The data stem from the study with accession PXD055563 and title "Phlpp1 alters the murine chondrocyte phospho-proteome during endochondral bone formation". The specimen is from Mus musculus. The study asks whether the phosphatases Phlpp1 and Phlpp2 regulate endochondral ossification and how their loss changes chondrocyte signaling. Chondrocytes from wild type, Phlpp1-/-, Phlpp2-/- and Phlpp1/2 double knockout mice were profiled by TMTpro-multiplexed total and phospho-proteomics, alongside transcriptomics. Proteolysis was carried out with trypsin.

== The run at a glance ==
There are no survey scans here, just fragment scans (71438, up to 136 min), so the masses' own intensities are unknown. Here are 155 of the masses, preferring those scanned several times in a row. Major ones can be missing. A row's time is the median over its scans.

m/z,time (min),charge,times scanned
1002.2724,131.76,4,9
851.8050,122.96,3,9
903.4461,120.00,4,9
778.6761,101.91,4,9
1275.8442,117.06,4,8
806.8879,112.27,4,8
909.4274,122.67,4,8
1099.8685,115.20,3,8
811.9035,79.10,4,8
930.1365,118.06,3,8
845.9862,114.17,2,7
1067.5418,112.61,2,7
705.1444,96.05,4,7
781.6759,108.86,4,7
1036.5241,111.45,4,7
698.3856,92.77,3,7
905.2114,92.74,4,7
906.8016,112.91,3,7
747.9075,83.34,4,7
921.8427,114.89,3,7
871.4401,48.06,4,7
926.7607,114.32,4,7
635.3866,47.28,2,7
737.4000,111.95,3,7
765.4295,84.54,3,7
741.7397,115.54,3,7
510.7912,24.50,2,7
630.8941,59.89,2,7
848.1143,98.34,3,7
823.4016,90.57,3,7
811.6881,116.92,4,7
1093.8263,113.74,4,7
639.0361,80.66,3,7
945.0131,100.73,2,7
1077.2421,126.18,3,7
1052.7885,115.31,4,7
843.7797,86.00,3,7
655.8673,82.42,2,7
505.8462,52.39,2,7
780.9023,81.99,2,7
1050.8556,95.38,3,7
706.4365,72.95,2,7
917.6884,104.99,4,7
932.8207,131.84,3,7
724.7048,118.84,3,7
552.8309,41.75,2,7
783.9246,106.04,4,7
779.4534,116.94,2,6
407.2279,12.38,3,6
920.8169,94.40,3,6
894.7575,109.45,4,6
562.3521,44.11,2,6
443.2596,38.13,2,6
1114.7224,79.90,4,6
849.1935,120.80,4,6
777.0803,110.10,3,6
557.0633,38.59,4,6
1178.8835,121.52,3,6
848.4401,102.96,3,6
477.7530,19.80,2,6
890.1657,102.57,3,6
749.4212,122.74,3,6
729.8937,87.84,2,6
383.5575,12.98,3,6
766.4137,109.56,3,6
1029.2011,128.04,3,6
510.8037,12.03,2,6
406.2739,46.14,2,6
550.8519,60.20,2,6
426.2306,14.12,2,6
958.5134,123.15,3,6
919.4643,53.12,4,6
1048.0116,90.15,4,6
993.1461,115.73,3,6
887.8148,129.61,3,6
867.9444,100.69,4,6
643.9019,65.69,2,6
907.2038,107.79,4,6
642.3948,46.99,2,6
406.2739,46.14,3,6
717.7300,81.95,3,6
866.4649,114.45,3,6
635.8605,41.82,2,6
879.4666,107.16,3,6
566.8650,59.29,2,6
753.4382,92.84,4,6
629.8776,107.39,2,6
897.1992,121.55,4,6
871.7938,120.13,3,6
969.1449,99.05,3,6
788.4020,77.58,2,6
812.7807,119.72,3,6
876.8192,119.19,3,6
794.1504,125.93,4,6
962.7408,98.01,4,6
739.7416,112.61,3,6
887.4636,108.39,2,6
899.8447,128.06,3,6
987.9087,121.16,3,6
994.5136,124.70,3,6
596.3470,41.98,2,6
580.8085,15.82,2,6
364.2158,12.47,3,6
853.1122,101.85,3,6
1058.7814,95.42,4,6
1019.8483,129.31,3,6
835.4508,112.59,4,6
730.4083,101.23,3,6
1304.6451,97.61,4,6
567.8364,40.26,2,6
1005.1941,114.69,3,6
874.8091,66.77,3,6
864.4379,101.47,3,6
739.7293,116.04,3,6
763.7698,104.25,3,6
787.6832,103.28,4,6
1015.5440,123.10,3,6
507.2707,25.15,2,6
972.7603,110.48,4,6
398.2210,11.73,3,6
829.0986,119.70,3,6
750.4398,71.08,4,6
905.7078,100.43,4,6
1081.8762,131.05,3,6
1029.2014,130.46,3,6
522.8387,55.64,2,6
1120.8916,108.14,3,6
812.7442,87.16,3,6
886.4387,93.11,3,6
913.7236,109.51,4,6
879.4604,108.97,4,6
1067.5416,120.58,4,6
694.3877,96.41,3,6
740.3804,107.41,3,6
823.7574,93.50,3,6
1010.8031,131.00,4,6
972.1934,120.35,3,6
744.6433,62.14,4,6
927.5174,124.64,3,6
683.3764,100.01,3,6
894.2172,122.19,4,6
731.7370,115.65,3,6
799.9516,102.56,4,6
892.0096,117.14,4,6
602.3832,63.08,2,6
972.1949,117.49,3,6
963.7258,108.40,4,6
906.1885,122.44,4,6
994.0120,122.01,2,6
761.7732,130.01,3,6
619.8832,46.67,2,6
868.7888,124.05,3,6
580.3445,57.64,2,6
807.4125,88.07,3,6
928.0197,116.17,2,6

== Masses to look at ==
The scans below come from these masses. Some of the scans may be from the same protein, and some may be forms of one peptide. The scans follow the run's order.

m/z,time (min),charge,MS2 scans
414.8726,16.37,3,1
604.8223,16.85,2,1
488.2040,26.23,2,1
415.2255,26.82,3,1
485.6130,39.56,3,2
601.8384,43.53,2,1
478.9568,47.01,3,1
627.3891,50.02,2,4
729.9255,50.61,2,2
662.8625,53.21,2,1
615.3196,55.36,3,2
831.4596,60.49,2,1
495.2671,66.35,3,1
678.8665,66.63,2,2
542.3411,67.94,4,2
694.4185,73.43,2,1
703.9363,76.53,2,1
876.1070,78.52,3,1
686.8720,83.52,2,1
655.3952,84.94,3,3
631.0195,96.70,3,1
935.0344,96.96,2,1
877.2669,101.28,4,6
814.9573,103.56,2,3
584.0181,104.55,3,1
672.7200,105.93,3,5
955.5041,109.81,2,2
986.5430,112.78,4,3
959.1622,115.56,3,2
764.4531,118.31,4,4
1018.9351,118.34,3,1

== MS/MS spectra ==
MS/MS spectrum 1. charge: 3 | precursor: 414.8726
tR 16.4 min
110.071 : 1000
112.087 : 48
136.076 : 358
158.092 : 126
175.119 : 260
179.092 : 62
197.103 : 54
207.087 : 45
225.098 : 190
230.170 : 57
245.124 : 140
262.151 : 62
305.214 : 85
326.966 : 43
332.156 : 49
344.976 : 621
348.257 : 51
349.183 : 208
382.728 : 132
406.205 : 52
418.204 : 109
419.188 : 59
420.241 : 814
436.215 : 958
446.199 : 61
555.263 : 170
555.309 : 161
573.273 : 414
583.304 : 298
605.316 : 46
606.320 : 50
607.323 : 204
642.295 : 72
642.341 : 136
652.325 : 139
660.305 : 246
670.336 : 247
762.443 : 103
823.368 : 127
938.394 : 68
Peptide: (tmtpro)-DYSHSSSR
Conf.: 99%
From: RNA binding motif protein, X-linked-like-1 (Rbmxl1, Q91VM5)
Ions assigned:
  175.12 y1
  262.15 y2
  349.18 y3
  436.22 y4
  573.27 y5
  660.31 y6
  823.37 y7
  420.24 b1
  583.30 b2
  670.34 b3
  158.09 y1-NH3
  245.12 y2-NH3
  332.16 y3-NH3
  418.20 y4-H2O
  419.19 y4-NH3
  555.26 y5-H2O
  642.30 y6-H2O
  652.33 b3-H2O
  555.31 a2
  642.34 a3
  197.10 internal SH-CO
  207.09 internal SH-H2O
  225.10 internal SH
  110.07 Imm-H
  112.09 Imm-R-NH3
  136.08 Imm-Y
  305.21 whole tag

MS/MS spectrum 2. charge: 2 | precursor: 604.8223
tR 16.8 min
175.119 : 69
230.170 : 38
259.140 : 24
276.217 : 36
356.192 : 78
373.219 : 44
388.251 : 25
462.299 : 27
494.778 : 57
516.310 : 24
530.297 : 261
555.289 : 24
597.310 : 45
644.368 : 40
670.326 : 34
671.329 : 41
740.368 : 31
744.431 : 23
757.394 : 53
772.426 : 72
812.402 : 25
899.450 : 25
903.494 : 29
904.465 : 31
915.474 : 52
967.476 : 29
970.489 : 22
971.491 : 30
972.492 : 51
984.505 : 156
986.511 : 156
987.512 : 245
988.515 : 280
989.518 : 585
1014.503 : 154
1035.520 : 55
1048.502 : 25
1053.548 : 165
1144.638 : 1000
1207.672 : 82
Peptide: (tmtpro)-M(ox)QQQPTR
Conf.: 90%
From: ATP-binding cassette sub-family F member 3 (Abcf3, Q8K268)
Ions assigned:
  175.12 y1
  373.22 y3
  757.39 y6
  259.14 y2-NH3
  356.19 y3-NH3
  740.37 y6-NH3
  516.31 b2-CH4SO
  644.37 b3-CH4SO
  772.43 b4-CH4SO
  915.47 b5-H2O

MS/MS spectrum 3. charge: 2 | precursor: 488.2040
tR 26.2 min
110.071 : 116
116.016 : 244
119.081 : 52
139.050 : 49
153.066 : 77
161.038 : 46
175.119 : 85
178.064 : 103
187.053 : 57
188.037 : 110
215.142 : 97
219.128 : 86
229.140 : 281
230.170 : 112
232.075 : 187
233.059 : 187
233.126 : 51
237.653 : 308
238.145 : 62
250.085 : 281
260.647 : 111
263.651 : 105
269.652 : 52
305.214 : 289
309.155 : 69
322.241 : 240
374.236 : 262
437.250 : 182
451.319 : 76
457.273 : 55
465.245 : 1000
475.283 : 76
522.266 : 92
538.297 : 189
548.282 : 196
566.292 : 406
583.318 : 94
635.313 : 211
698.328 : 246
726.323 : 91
Peptide: not identified

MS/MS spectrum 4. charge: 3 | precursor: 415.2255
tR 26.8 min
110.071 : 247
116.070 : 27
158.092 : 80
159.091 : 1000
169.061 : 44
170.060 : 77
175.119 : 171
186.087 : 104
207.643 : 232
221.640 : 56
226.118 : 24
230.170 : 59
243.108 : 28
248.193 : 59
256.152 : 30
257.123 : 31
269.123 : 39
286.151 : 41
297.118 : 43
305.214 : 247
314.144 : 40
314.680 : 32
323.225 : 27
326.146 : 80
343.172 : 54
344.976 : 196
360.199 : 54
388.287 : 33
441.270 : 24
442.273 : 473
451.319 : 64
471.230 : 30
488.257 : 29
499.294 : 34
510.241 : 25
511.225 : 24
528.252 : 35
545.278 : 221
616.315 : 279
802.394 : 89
Peptide: (tmtpro)-HWAGQGQR
Conf.: 99%
From: Protein SCO2 homolog, mitochondrial (Sco2, Q8VCL2)
Ions assigned:
  175.12 y1
  360.20 y3
  488.26 y4
  545.28 y5
  616.32 y6
  802.39 y7
  442.27 b1
  221.64 b1^2
  314.68 b2^2
  158.09 y1-NH3
  286.15 y2-NH3
  343.17 y3-NH3
  471.23 y4-NH3
  528.25 y5-NH3
  186.09 internal GQ
  243.11 internal GQG
  257.12 internal AGQ
  314.14 internal QGQ
  110.07 Imm-H
  159.09 Imm-W
  305.21 whole tag

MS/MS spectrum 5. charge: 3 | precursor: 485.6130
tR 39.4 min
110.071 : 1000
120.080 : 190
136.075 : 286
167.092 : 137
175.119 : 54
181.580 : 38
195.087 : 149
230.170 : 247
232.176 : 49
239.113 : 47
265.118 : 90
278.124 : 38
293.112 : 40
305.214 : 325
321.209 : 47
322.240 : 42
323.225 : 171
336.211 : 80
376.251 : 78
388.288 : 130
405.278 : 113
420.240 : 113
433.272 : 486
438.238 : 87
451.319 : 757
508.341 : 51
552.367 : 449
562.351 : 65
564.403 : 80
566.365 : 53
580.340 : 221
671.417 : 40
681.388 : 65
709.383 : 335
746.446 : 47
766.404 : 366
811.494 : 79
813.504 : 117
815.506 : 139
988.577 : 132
Peptide: (tmtpro)-QFEGHTK(tmtpro)
Conf.: 99%
From: U3 small nucleolar RNA-associated protein 15 homolog (Utp15, Q8C7V3)
Ions assigned:
  451.32 y1
  552.37 y2
  746.45 y4
  433.27 b1
  580.34 b2
  709.38 b3
  766.40 b4
  671.42 y3-H2O
  336.21 y3-H2O^2
  405.28 a1
  681.39 a3
  167.09 internal GH-CO
  195.09 internal GH
  239.11 internal HT
  110.07 Imm-H
  120.08 Imm-F
  305.21 whole tag

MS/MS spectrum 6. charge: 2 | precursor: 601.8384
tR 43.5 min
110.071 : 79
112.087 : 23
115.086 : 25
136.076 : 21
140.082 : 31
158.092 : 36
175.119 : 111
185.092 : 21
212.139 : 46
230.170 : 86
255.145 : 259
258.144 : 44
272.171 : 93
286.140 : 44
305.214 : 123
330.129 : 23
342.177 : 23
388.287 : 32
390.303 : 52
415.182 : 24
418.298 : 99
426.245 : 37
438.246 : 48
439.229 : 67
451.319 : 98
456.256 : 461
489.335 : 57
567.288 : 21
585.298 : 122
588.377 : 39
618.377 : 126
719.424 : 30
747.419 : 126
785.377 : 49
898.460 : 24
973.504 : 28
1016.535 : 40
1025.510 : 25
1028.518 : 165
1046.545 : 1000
Peptide: (tmtpro)-IAEEPSPR
Conf.: 99%
From: SH3 domain-binding protein 2 (Sh3bp2, Q06649)
Ions assigned:
  175.12 y1
  272.17 y2
  456.26 y4
  585.30 y5
  785.38 y7
  418.30 b1
  489.34 b2
  618.38 b3
  747.42 b4
  158.09 y1-NH3
  255.15 y2-NH3
  342.18 y3-NH3
  438.25 y4-H2O
  439.23 y4-NH3
  567.29 y5-H2O
  390.30 a1
  719.42 a4
  185.09 internal PS
  330.13 internal AEE
  112.09 Imm-R-NH3
  305.21 whole tag

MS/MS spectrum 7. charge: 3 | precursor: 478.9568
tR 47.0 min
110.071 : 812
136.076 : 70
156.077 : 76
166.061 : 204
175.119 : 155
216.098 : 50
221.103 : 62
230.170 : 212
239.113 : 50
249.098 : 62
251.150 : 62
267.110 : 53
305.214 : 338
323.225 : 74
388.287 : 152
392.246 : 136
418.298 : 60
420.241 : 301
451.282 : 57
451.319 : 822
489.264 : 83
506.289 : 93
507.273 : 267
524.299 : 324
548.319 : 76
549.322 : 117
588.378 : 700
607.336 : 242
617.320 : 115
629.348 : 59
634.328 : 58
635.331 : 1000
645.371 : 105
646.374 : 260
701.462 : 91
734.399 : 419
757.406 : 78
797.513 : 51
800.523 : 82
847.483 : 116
Peptide: (tmtpro)-DSQVLHK(tmtpro)
Conf.: 99%
From: Ribosomal RNA processing protein 1 homolog A (Rrp1, P56183)
Ions assigned:
  451.32 y1
  588.38 y2
  701.46 y3
  800.52 y4
  420.24 b1
  507.27 b2
  635.33 b3
  734.40 b4
  847.48 b5
  489.26 b2-H2O
  617.32 b3-H2O
  392.25 a1
  607.34 a3
  216.10 internal SQ
  251.15 internal LH
  110.07 Imm-H
  305.21 whole tag

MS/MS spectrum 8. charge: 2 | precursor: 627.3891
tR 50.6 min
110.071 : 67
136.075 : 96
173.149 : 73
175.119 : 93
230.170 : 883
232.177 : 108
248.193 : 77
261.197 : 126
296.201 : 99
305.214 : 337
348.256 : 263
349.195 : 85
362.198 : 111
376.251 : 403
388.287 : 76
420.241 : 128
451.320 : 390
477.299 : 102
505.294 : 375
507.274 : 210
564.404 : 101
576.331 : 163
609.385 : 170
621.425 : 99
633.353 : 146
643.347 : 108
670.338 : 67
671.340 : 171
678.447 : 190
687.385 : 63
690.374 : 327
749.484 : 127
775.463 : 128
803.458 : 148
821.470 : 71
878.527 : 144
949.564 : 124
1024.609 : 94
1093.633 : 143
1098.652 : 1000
Peptide: (tmtpro)-AEAGGLK(tmtpro)
Conf.: 99%
From: N-terminal kinase-like protein (Scyl1, Q9EQC5) (or a close relative)
Ions assigned:
  451.32 y1
  564.40 y2
  621.43 y3
  678.45 y4
  749.48 y5
  878.53 y6
  376.25 b1
  505.29 b2
  576.33 b3
  633.35 b4
  690.37 b5
  803.46 b6
  348.26 a1
  477.30 a2
  775.46 a6
  305.21 whole tag

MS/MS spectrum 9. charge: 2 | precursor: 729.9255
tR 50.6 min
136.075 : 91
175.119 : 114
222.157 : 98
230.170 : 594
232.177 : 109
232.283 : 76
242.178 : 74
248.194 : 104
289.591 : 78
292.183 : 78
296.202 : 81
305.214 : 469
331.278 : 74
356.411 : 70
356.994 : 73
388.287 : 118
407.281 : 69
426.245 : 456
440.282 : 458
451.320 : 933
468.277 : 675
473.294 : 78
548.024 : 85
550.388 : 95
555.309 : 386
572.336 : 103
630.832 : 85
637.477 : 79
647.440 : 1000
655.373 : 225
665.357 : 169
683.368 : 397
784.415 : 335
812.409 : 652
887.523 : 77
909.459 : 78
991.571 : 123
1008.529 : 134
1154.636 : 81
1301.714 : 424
Peptide: (tmtpro)-YSQEPVK(tmtpro)
Conf.: 99%
From: U3 small nucleolar RNA-associated protein 15 homolog (Utp15, Q8C7V3)
Ions assigned:
  451.32 y1
  550.39 y2
  647.44 y3
  991.57 y6
  468.28 b1
  555.31 b2
  683.37 b3
  812.41 b4
  909.46 b5
  1008.53 b6
  887.52 y5-NH3
  665.36 b3-H2O
  440.28 a1
  655.37 a3
  784.42 a4
  136.08 Imm-Y
  305.21 whole tag

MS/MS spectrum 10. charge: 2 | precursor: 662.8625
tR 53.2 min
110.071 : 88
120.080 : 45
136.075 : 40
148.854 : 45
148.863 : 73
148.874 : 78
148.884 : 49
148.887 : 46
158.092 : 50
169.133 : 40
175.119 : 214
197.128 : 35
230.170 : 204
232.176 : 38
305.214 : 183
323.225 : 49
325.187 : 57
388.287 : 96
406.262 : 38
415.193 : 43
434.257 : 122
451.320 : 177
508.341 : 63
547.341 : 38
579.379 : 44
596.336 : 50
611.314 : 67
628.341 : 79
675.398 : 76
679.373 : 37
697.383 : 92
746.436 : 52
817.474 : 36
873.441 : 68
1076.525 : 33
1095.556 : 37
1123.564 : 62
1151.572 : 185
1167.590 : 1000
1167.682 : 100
Peptide: (tmtpro)-FGSTPVQER
Conf.: 99%
From: Pantetheinase (Vnn1, Q9Z0K8)
Ions assigned:
  175.12 y1
  628.34 y5
  873.44 y8
  596.34 b3
  697.38 b4
  158.09 y1-NH3
  415.19 y3-NH3
  611.31 y5-NH3
  679.37 b4-H2O
  120.08 Imm-F
  305.21 whole tag
Probably co-isolated: (tmtpro)-ELQAAGK(tmtpro), charge 2, m/z 662.91; its peaks: y1 451.32, y2 508.34, b2 547.34, y3 579.38, b3 675.40, b4 746.44, b5 817.47

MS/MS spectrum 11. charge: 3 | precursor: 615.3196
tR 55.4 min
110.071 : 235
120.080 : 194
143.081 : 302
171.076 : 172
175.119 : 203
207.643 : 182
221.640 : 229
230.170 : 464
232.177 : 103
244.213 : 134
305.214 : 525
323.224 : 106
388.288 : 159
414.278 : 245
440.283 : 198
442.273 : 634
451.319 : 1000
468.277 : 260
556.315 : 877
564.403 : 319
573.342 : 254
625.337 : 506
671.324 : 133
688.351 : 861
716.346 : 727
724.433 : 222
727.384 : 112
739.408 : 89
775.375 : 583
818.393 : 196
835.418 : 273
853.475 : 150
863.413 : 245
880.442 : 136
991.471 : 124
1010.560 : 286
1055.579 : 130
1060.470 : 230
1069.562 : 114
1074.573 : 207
Peptide: (tmtpro)-HNC(cam)FQEC(cam)LK(tmtpro)
Conf.: 99%
From: Isoleucine--tRNA ligase, cytoplasmic (Iars1, Q8BU30)
Ions assigned:
  451.32 y1
  564.40 y2
  724.43 y3
  853.48 y4
  442.27 b1
  221.64 b1^2
  556.32 b2
  716.35 b3
  863.41 b4
  991.47 b5
  414.28 a1
  688.35 a3
  835.42 a4
  110.07 Imm-H
  120.08 Imm-F
  305.21 whole tag

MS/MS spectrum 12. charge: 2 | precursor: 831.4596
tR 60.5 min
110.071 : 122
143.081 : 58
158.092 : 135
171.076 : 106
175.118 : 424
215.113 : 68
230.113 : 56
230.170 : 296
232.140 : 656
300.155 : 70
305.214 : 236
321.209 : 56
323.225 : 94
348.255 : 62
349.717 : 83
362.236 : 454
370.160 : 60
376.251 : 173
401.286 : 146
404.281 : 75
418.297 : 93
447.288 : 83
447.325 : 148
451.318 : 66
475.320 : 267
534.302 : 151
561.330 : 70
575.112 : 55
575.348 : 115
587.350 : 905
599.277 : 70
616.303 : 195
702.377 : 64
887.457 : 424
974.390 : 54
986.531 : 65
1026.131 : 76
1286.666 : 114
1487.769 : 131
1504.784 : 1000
Peptide: (tmtpro)-AAQTGQVDGELIR
Conf.: 99%
From: Microtubule cross-linking factor 2 (Mtcl2, E1U8D0)
Ions assigned:
  175.12 y1
  401.29 y3
  587.35 y5
  702.38 y6
  986.53 y9
  1286.67 y12
  376.25 b1
  447.29 b2
  575.35 b3
  158.09 y1-NH3
  348.26 a1
  300.16 internal GEL
  305.21 whole tag

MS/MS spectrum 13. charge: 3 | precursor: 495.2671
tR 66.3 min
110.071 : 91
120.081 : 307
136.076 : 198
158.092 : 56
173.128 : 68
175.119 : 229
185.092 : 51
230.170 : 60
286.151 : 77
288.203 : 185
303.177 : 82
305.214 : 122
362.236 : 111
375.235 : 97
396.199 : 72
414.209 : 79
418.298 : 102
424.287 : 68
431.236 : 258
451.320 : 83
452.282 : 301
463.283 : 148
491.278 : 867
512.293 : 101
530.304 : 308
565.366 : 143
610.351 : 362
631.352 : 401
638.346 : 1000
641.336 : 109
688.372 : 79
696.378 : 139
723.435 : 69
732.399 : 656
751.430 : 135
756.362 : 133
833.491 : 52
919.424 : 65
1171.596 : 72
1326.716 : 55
Peptide: (tmtpro)-FLYN(deam)EHTVR
Conf.: 99%
From: Isoleucine--tRNA ligase, cytoplasmic (Iars1, Q8BU30)
Ions assigned:
  175.12 y1
  375.24 y3
  512.29 y4
  641.34 y5
  756.36 y6
  919.42 y7
  452.28 b1
  565.37 b2
  158.09 y1-NH3
  424.29 a1
  110.07 Imm-H
  120.08 Imm-F
  136.08 Imm-Y
  305.21 whole tag

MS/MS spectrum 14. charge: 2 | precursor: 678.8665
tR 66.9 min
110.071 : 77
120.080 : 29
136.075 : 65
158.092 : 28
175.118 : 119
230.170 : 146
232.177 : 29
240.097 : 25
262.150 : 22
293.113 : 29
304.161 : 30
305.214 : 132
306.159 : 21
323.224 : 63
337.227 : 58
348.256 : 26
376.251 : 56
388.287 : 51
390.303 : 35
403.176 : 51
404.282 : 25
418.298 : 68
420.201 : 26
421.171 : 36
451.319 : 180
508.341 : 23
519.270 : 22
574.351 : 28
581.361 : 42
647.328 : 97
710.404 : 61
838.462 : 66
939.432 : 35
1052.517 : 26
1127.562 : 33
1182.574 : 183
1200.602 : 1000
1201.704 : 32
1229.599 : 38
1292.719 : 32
Peptide: (tmtpro)-LYEQVNMR
Conf.: 99%
From: Small nuclear ribonucleoprotein E (Snrpe, P62305)
Ions assigned:
  175.12 y1
  306.16 y2
  420.20 y3
  519.27 y4
  647.33 y5
  939.43 y7
  418.30 b1
  581.36 b2
  710.40 b3
  838.46 b4
  158.09 y1-NH3
  403.18 y3-NH3
  390.30 a1
  421.17 internal YEQ
  136.08 Imm-Y
  305.21 whole tag

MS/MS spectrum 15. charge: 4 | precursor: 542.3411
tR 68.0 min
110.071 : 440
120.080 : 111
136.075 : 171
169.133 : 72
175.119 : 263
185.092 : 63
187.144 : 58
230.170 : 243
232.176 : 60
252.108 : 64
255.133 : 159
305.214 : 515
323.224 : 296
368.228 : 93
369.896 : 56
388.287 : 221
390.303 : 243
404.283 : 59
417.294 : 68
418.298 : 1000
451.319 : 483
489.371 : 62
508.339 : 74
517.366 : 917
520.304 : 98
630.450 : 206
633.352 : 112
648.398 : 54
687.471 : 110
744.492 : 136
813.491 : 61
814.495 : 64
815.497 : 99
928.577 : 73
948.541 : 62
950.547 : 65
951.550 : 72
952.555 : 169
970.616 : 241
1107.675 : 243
Peptide: no confident match

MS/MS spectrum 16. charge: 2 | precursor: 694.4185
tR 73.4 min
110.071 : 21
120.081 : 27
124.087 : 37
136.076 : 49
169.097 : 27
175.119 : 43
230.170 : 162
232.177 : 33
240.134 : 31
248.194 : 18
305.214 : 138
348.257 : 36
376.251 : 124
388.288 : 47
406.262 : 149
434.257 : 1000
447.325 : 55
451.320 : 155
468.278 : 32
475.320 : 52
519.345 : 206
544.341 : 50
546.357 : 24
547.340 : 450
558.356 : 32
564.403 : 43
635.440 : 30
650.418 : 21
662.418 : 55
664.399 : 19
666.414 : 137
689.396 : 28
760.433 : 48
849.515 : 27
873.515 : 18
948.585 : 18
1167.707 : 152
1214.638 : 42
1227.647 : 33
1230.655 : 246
Peptide: (tmtpro)-AVMM(ox)AIK(tmtpro)
Conf.: 45%
Close rivals: (tmtpro)-AVM(ox)MAIK(tmtpro) - 45%
From: Isoleucine--tRNA ligase, cytoplasmic (Iars1, Q8BU30)
Ions assigned for the first candidate:
  451.32 y1
  564.40 y2
  635.44 y3
  376.25 b1
  475.32 b2
  849.52 y5-CH4SO
  948.59 y6-CH4SO
  689.40 b4-CH4SO
  760.43 b5-CH4SO
  873.52 b6-CH4SO
  348.26 a1
  447.33 a2
  662.42 precursor-CH4SO^2
  305.21 whole tag

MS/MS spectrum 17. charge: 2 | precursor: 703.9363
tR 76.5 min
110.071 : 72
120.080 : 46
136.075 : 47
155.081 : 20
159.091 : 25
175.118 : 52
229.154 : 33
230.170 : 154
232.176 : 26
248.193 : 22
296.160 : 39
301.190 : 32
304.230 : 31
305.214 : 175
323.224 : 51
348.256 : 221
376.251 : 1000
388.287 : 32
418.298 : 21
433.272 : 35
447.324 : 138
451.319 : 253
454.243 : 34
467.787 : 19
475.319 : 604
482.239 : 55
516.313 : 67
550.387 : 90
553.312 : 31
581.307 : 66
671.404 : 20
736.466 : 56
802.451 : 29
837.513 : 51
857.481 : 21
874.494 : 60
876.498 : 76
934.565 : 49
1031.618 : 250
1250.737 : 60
Peptide: (tmtpro)-APPTWVK(tmtpro)
Conf.: 99%
From: (Lyso)-N-acylphosphatidylethanolamine lipase (Abhd4, Q8VD66)
Ions assigned:
  451.32 y1
  550.39 y2
  736.47 y3
  837.51 y4
  934.57 y5
  467.79 y5^2
  1031.62 y6
  516.31 y6^2
  376.25 b1
  671.40 b4
  857.48 b5
  348.26 a1
  296.16 internal PPT
  482.24 internal PPTW
  581.31 internal PPTWV
  159.09 Imm-W
  305.21 whole tag

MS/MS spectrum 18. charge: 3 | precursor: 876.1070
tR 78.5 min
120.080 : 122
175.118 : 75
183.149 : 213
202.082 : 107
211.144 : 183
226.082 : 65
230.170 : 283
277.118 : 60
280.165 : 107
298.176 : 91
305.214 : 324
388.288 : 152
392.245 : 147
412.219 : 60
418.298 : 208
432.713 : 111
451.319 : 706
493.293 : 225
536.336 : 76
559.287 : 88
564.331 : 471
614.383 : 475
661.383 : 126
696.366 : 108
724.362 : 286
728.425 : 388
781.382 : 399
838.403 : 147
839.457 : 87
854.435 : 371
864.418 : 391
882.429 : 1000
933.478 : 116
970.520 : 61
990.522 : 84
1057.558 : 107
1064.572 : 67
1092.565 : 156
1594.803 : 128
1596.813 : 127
Peptide: (tmtpro)-STAC(cam)GTPLSNFESNQNYK(tmtpro)
Conf.: 99%
From: Isoleucine--tRNA ligase, cytoplasmic (Iars1, Q8BU30)
Ions assigned:
  451.32 y1
  614.38 y2
  728.43 y3
  970.52 y5
  1057.56 y6
  392.25 b1
  493.29 b2
  564.33 b3
  724.36 b4
  781.38 b5
  882.43 b6
  1092.57 b8
  839.46 y4-NH3
  864.42 b6-H2O
  536.34 a3
  696.37 a4
  854.44 a6
  1064.57 a8
  183.15 internal PL-CO
  202.08 internal SN
  211.14 internal PL
  277.12 internal FE
  280.17 internal PLS-H2O
  298.18 internal PLS
  412.22 internal PLSN
  559.29 internal PLSNF
  120.08 Imm-F
  305.21 whole tag

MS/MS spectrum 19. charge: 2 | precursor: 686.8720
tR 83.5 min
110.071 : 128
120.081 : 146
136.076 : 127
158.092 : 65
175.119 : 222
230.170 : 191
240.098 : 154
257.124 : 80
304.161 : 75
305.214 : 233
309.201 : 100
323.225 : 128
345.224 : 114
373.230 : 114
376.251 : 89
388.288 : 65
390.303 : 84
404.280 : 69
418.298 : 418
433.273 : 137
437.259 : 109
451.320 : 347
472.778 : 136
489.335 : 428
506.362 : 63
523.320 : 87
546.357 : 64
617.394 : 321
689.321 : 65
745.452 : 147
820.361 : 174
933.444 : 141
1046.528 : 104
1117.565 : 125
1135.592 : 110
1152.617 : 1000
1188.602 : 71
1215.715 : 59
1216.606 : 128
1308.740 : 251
Peptide: (tmtpro)-AFWQTM(ox)IR
Conf.: 90%
From: Ribosomal RNA processing protein 1 homolog A (Rrp1, P56183)
Ions assigned:
  175.12 y1
  376.25 b1
  523.32 b2
  158.09 y1-NH3
  120.08 Imm-F
  305.21 whole tag
Probably co-isolated: (tmtpro)-LAQQQAALLMQQEER, charge 3, m/z 687.71; its peaks: y2 304.16, b2 489.34, b3 617.39, y5 689.32, b4 745.45, y6 820.36, y7 933.44, y8 1046.53, y9 1117.57, y10 1188.60

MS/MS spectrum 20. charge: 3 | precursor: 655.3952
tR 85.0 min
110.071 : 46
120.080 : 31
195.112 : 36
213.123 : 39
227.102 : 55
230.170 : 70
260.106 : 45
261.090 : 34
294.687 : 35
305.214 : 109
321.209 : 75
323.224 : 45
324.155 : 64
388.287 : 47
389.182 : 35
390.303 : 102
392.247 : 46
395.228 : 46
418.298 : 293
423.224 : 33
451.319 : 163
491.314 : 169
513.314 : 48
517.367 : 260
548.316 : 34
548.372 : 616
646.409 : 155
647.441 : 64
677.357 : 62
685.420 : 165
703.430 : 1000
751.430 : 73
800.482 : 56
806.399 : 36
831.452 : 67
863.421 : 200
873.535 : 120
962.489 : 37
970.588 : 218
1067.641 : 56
Peptide: (tmtpro)-LVEGPPPPPEVPK(tmtpro)
Conf.: 99%
From: Large ribosomal subunit protein uL22m (Mrpl22, Q8BU88)
Ions assigned:
  451.32 y1
  548.37 y2
  647.44 y3
  873.54 y5
  970.59 y6
  1067.64 y7
  418.30 b1
  517.37 b2
  646.41 b3
  703.43 b4
  800.48 b5
  685.42 b4-H2O
  390.30 a1
  195.11 internal PP
  227.10 internal PE
  324.16 internal PPE
  423.22 internal PPEV
  305.21 whole tag

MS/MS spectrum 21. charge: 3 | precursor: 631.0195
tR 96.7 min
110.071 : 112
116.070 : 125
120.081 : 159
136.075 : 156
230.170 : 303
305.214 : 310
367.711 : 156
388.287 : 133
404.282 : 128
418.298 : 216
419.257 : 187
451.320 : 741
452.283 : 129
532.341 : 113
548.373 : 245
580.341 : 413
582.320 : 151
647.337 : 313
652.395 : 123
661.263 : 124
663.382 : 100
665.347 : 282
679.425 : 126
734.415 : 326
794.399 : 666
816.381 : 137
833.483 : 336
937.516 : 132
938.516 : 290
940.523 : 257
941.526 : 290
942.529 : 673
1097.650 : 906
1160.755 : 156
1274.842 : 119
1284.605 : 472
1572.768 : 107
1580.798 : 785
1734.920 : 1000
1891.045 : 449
Peptide: (tmtpro)-NYPDPVSIIDK(tmtpro) and a sodium ion in place of a proton (+21.982 Da), position not fixed by the fragments
Conf.: 40%
From: Isoleucine--tRNA ligase, cytoplasmic (Iars1, Q8BU30), if the peptide is right
Ions assigned:
  451.32 y1
  679.43 y3
  419.26 b1
  582.32 b2
  816.38 b4
  1891.05 precursor
  136.08 Imm-Y
  305.21 whole tag

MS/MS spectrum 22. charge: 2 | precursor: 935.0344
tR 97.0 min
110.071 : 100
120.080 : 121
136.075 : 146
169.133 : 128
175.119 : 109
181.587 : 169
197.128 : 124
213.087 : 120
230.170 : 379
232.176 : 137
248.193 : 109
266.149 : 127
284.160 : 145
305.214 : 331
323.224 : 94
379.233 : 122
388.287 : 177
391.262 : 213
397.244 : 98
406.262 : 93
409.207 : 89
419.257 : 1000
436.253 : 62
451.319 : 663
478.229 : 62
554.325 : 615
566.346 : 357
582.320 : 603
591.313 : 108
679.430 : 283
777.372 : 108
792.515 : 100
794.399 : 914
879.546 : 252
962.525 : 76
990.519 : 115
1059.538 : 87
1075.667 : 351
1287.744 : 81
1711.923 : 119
Peptide: (tmtpro)-NYPDPVSIIDK(tmtpro)
Conf.: 99%
From: Isoleucine--tRNA ligase, cytoplasmic (Iars1, Q8BU30)
Ions assigned:
  451.32 y1
  566.35 y2
  679.43 y3
  792.52 y4
  879.55 y5
  1075.67 y7
  1287.74 y9
  419.26 b1
  582.32 b2
  794.40 b4
  990.52 b6
  777.37 b4-NH3
  1059.54 b7-H2O
  391.26 a1
  554.33 a2
  962.53 a6
  169.13 internal PV-CO
  197.13 internal PV
  213.09 internal PD
  266.15 internal PVS-H2O
  284.16 internal PVS
  397.24 internal PVSI
  409.21 internal PDPV
  136.08 Imm-Y
  305.21 whole tag

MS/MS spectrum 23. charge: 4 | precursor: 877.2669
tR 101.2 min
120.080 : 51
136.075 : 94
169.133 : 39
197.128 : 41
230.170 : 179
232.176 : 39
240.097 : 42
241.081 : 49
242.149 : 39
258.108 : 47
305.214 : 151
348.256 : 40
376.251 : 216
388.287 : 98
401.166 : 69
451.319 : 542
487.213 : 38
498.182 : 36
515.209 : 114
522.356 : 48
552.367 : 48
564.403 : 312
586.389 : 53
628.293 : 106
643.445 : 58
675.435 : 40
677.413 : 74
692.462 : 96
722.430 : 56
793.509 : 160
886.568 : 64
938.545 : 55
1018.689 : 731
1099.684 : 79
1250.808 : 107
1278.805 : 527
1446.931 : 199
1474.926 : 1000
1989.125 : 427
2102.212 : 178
Peptide: (tmtpro)-APLK(tmtpro)PYPVPTSDNILIQEQTQLK(tmtpro)
Conf.: 99%
From: Isoleucine--tRNA ligase, cytoplasmic (Iars1, Q8BU30)
Ions assigned:
  451.32 y1
  564.40 y2
  692.46 y3
  793.51 y4
  376.25 b1
  586.39 b3
  1018.69 b4
  1278.81 b6
  1474.93 b8
  1989.13 b13
  2102.21 b14
  675.44 y3-NH3
  348.26 a1
  1250.81 a6
  1446.93 a8
  169.13 internal PV-CO
  197.13 internal PV
  240.10 internal QE-H2O
  242.15 internal IQ
  258.11 internal QE
  401.17 internal PTSD
  487.21 internal QEQT
  515.21 internal PTSDN
  628.29 internal PTSDNI
  643.45 internal PLK(tmtpro)
  136.08 Imm-Y
  305.21 whole tag

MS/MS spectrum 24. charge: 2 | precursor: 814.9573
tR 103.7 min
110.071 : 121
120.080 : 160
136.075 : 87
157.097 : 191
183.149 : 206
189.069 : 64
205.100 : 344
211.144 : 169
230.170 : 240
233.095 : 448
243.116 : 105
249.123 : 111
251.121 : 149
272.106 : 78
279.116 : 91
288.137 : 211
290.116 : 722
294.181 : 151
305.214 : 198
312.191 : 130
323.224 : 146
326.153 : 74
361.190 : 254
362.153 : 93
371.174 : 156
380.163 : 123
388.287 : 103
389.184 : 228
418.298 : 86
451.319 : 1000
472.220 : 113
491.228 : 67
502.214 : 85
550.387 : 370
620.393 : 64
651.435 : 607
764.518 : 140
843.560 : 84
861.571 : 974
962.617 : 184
Peptide: TMGVMFTPLTVK(tmtpro)
Conf.: 99%
From: Eukaryotic translation initiation factor 3 subunit F (Eif3f, Q9DCH4)
Ions assigned:
  451.32 y1
  550.39 y2
  651.44 y3
  764.52 y4
  861.57 y5
  962.62 y6
  233.10 b2
  290.12 b3
  389.18 b4
  843.56 y5-H2O
  272.11 b3-H2O
  371.17 b4-H2O
  502.21 b5-H2O
  205.10 a2
  361.19 a4
  157.10 internal GV
  183.15 internal PL-CO
  189.07 internal MG
  211.14 internal PL
  249.12 internal FT
  251.12 internal MF-CO
  279.12 internal MF
  288.14 internal MGV
  294.18 internal TPL-H2O
  312.19 internal TPL
  362.15 internal MFT-H2O
  380.16 internal MFT
  120.08 Imm-F
  305.21 whole tag

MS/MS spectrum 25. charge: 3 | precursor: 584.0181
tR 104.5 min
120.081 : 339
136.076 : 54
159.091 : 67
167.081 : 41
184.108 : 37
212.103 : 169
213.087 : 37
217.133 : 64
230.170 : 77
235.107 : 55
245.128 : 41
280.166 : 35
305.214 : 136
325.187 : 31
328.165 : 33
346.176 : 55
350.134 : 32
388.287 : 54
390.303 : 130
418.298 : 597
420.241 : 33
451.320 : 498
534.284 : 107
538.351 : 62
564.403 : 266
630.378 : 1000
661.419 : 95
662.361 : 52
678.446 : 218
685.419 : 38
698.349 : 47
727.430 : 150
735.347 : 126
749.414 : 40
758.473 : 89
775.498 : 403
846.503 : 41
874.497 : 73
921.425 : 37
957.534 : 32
Peptide: (tmtpro)-LPDPFTPNLK(tmtpro)
Conf.: 99%
From: CCR4-NOT transcription complex subunit 1 (Cnot1, Q6ZQ08)
Ions assigned:
  451.32 y1
  564.40 y2
  678.45 y3
  775.50 y4
  418.30 b1
  630.38 b3
  727.43 b4
  874.50 b5
  661.42 y3-NH3
  758.47 y4-NH3
  957.53 b6-H2O
  390.30 a1
  846.50 a5
  184.11 internal PN-CO
  212.10 internal PN
  213.09 internal PD
  217.13 internal PF-CO
  245.13 internal PF
  325.19 internal PNL
  328.17 internal PFT-H2O
  346.18 internal PFT
  120.08 Imm-F
  305.21 whole tag

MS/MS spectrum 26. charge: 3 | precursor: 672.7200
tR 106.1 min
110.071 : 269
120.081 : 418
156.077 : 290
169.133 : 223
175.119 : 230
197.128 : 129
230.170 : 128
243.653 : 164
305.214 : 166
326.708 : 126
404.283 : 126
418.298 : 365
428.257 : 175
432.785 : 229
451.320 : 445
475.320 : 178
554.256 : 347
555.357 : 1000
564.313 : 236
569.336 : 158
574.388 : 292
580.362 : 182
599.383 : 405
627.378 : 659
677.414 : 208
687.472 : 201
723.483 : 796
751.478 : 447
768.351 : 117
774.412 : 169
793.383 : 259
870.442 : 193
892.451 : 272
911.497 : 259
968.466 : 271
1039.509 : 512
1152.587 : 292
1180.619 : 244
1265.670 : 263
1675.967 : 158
Peptide: (tmtpro)-LHPVILASIVDSYER
Conf.: 99%
From: Eukaryotic translation initiation factor 3 subunit F (Eif3f, Q9DCH4)
Ions assigned:
  175.12 y1
  554.26 y4
  768.35 y6
  968.47 y8
  1039.51 y9
  1152.59 y10
  1265.67 y11
  418.30 b1
  555.36 b2
  326.71 b3^2
  751.48 b4
  432.79 b5^2
  723.48 a4
  110.07 Imm-H
  305.21 whole tag

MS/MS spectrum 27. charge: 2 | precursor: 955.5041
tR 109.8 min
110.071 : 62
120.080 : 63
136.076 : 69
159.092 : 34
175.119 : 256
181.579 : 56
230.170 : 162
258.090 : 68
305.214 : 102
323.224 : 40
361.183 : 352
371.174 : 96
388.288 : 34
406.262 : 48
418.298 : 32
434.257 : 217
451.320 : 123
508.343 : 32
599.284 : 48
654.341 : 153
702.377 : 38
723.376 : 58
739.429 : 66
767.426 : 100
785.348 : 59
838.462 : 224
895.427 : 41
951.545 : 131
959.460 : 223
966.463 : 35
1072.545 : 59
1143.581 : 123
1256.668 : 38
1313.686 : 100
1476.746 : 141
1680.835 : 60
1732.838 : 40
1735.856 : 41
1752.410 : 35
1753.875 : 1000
Peptide: (tmtpro)-EYGIALPC(cam)LLDADR
Conf.: 99%
From: NEDD8 ultimate buster 1 (Nub1, P54729)
Ions assigned:
  175.12 y1
  361.18 y3
  702.38 y6
  959.46 y8
  1072.55 y9
  1143.58 y10
  1256.67 y11
  1313.69 y12
  1476.75 y13
  434.26 b1
  654.34 b3
  767.43 b4
  838.46 b5
  951.55 b6
  406.26 a1
  739.43 a4
  258.09 internal PC(cam)
  371.17 internal LPC(cam)
  599.28 internal PC(cam)LLD
  136.08 Imm-Y
  305.21 whole tag

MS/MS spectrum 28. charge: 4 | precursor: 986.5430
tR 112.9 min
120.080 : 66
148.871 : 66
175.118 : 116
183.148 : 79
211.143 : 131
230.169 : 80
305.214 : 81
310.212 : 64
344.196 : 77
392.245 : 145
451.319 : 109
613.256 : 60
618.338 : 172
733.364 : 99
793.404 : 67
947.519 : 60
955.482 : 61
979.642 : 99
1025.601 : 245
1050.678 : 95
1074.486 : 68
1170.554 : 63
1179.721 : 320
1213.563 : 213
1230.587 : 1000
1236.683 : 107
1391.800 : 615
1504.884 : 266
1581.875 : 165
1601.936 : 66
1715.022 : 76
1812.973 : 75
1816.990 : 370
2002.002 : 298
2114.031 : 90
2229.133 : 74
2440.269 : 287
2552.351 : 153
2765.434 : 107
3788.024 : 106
Peptide: (tmtpro)-K(tmtpro)LEAEPDLPLVQPVFITVDPERDDVAAMAR
Conf.: 90%
From: Protein SCO2 homolog, mitochondrial (Sco2, Q8VCL2)
Ions assigned:
  175.12 y1
  618.34 y6
  733.36 y7
  1230.59 y11
  2002.00 y18
  2229.13 y20
  2552.35 y23
  979.64 b3
  1050.68 b4
  1179.72 b5
  1391.80 b7
  1504.88 b8
  1601.94 b9
  1715.02 b10
  1213.56 y11-NH3
  183.15 internal LP-CO
  211.14 internal LP
  310.21 internal PLV
  344.20 internal PVF
  613.26 internal PERDD
  120.08 Imm-F
  305.21 whole tag

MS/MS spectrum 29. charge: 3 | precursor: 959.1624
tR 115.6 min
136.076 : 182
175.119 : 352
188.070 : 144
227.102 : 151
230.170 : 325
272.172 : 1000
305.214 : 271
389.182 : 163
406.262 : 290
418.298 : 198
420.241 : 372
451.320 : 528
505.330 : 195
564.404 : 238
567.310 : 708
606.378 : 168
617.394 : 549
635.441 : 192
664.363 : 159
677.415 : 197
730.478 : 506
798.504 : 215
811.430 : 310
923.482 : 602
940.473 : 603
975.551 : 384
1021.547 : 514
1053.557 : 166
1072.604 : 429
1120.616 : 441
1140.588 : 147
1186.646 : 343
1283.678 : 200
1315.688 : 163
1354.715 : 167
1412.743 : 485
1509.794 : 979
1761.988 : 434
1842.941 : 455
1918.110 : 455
Peptide: (tmtpro)-DFPFELSPEPPEGGPPGPWILHR
Conf.: 99%
From: N-terminal kinase-like protein (Scyl1, Q9EQC5)
Ions assigned:
  175.12 y1
  975.55 y8
  1072.60 y9
  1186.65 y11
  1315.69 y12
  1412.74 y13
  1509.79 y14
  420.24 b1
  567.31 b2
  664.36 b3
  811.43 b4
  940.47 b5
  1053.56 b6
  1140.59 b7
  305.21 whole tag

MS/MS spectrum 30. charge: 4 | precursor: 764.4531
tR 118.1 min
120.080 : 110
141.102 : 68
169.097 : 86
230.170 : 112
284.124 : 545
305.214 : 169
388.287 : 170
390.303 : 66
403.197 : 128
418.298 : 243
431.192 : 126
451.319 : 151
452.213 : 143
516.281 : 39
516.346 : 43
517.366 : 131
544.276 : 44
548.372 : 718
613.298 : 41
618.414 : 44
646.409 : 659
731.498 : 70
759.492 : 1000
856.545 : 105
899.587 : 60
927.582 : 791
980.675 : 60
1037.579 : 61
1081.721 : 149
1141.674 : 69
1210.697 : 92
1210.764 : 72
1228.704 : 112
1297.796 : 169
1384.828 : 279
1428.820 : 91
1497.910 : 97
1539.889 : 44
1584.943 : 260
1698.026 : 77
Peptide: (tmtpro)-IVELPAPADFLSLSSETK(tmtpro)PK(tmtpro)
Conf.: 99%
From: a variant or close relative of Enhancer of mRNA-decapping protein 4 (Edc4, Q3UJB9)
Ions assigned:
  451.32 y1
  548.37 y2
  980.68 y3
  1081.72 y4
  1210.76 y5
  1297.80 y6
  1384.83 y7
  1497.91 y8
  1584.94 y9
  1698.03 y10
  418.30 b1
  517.37 b2
  646.41 b3
  759.49 b4
  856.55 b5
  927.58 b6
  1210.70 b9
  390.30 a1
  618.41 a3
  731.50 a4
  899.59 a6
  141.10 internal PA-CO
  169.10 internal PA
  284.12 internal PAD
  431.19 internal PADF
  452.21 internal PAPAD
  544.28 internal PADFL
  120.08 Imm-F
  305.21 whole tag

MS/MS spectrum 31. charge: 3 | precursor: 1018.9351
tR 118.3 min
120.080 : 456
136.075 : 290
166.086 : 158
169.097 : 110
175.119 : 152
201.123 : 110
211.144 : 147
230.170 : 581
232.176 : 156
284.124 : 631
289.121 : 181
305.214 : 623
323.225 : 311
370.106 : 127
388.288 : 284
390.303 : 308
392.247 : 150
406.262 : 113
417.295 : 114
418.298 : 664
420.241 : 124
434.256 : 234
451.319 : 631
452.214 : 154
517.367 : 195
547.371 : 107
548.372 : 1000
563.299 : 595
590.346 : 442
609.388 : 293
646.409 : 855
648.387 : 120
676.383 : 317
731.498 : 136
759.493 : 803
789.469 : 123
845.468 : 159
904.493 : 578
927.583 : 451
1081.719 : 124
The same neutral mass as scan 30, in a different charge state and at about the same time. Shared peaks include that scan's b1, b2, b3, b4, b6, y1, y2 and y4.
Peptide: (tmtpro)-IVELPAPADFLSLSSETK(tmtpro)PK(tmtpro)
Conf.: 90%
From: a variant or close relative of Enhancer of mRNA-decapping protein 4 (Edc4, Q3UJB9)
Ions assigned:
  451.32 y1
  548.37 y2
  1081.72 y4
  418.30 b1
  517.37 b2
  646.41 b3
  759.49 b4
  927.58 b6
  390.30 a1
  731.50 a4
  169.10 internal PA
  201.12 internal LS
  211.14 internal LP
  284.12 internal PAD
  452.21 internal PAPAD
  120.08 Imm-F
  305.21 whole tag

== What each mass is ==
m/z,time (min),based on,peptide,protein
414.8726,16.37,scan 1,(tmtpro)-DYSHSSSR,Rbmxl1
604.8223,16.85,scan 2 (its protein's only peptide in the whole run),(tmtpro)-M(ox)QQQPTR,Abcf3 (rests on one peptide)
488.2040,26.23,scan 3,unassigned,-
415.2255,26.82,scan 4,(tmtpro)-HWAGQGQR,Sco2
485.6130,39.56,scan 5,(tmtpro)-QFEGHTK(tmtpro),Utp15
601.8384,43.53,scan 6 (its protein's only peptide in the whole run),(tmtpro)-IAEEPSPR,Sh3bp2 (rests on one peptide)
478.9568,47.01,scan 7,(tmtpro)-DSQVLHK(tmtpro),Rrp1
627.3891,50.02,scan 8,(tmtpro)-AEAGGLK(tmtpro),Scyl1 (or a close relative)
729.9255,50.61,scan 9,(tmtpro)-YSQEPVK(tmtpro),Utp15
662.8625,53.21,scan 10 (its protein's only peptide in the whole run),(tmtpro)-FGSTPVQER,Vnn1 (rests on one peptide)
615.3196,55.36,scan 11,(tmtpro)-HNC(cam)FQEC(cam)LK(tmtpro),Iars1
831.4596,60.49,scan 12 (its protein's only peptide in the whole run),(tmtpro)-AAQTGQVDGELIR,Mtcl2 (rests on one peptide)
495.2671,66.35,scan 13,(tmtpro)-FLYN(deam)EHTVR,Iars1
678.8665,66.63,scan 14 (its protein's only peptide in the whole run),(tmtpro)-LYEQVNMR,Snrpe (rests on one peptide)
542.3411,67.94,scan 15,unassigned,-
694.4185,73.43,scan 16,(tmtpro)-AVMM(ox)AIK(tmtpro) (site uncertain),Iars1
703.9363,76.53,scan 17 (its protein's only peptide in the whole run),(tmtpro)-APPTWVK(tmtpro),Abhd4 (rests on one peptide)
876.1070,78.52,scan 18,(tmtpro)-STAC(cam)GTPLSNFESNQNYK(tmtpro),Iars1
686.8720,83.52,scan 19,(tmtpro)-AFWQTM(ox)IR,Rrp1
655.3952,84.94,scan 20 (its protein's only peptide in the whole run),(tmtpro)-LVEGPPPPPEVPK(tmtpro),Mrpl22 (rests on one peptide)
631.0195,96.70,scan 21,"(tmtpro)-NYPDPVSIIDK(tmtpro) and a sodium ion in place of a proton (+21.982 Da), position not fixed by the fragments (only a guess)","Iars1, if the peptide is right"
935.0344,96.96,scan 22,(tmtpro)-NYPDPVSIIDK(tmtpro),Iars1
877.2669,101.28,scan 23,(tmtpro)-APLK(tmtpro)PYPVPTSDNILIQEQTQLK(tmtpro),Iars1
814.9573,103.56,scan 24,TMGVMFTPLTVK(tmtpro),Eif3f
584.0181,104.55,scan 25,(tmtpro)-LPDPFTPNLK(tmtpro),Cnot1
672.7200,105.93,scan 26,(tmtpro)-LHPVILASIVDSYER,Eif3f
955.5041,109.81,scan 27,(tmtpro)-EYGIALPC(cam)LLDADR,Nub1
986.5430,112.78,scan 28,(tmtpro)-K(tmtpro)LEAEPDLPLVQPVFITVDPERDDVAAMAR,Sco2
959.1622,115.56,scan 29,(tmtpro)-DFPFELSPEPPEGGPPGPWILHR,Scyl1
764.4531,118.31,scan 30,(tmtpro)-IVELPAPADFLSLSSETK(tmtpro)PK(tmtpro),a variant or close relative of Edc4
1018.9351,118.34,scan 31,(tmtpro)-IVELPAPADFLSLSSETK(tmtpro)PK(tmtpro),a variant or close relative of Edc4

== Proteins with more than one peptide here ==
- Scans 4 and 28: 2 peptides of Protein SCO2 homolog, mitochondrial (Sco2, Q8VCL2). These scans cover residues 34-41 and 139-168 of its 255 residues.
- Scans 5 and 9: 2 peptides of U3 small nucleolar RNA-associated protein 15 homolog (Utp15, Q8C7V3). These scans cover residues 68-74 and 117-123 of its 528 residues.
- Scans 7 and 19: 2 peptides of Ribosomal RNA processing protein 1 homolog A (Rrp1, P56183). These scans cover residues 98-105 and 206-212 of its 494 residues.
- Scans 8 and 29: 2 peptides of N-terminal kinase-like protein (Scyl1, Q9EQC5). These scans cover residues 11-33 and 107-113 of its 806 residues. 1 of the peptides could also come from a close relative.
- Scans 11, 13, 16, 18, 22 and 23: 6 peptides of Isoleucine--tRNA ligase, cytoplasmic (Iars1, Q8BU30). These scans cover residues 25-33, 182-199, 607-617, 678-686, 911-917 and 1039-1061 of its 1262 residues. Scan 21 may belong here too.
- Scans 24 and 26: 2 peptides of Eukaryotic translation initiation factor 3 subunit F (Eif3f, Q9DCH4). These scans cover residues 98-112 and 231-242 of its 361 residues.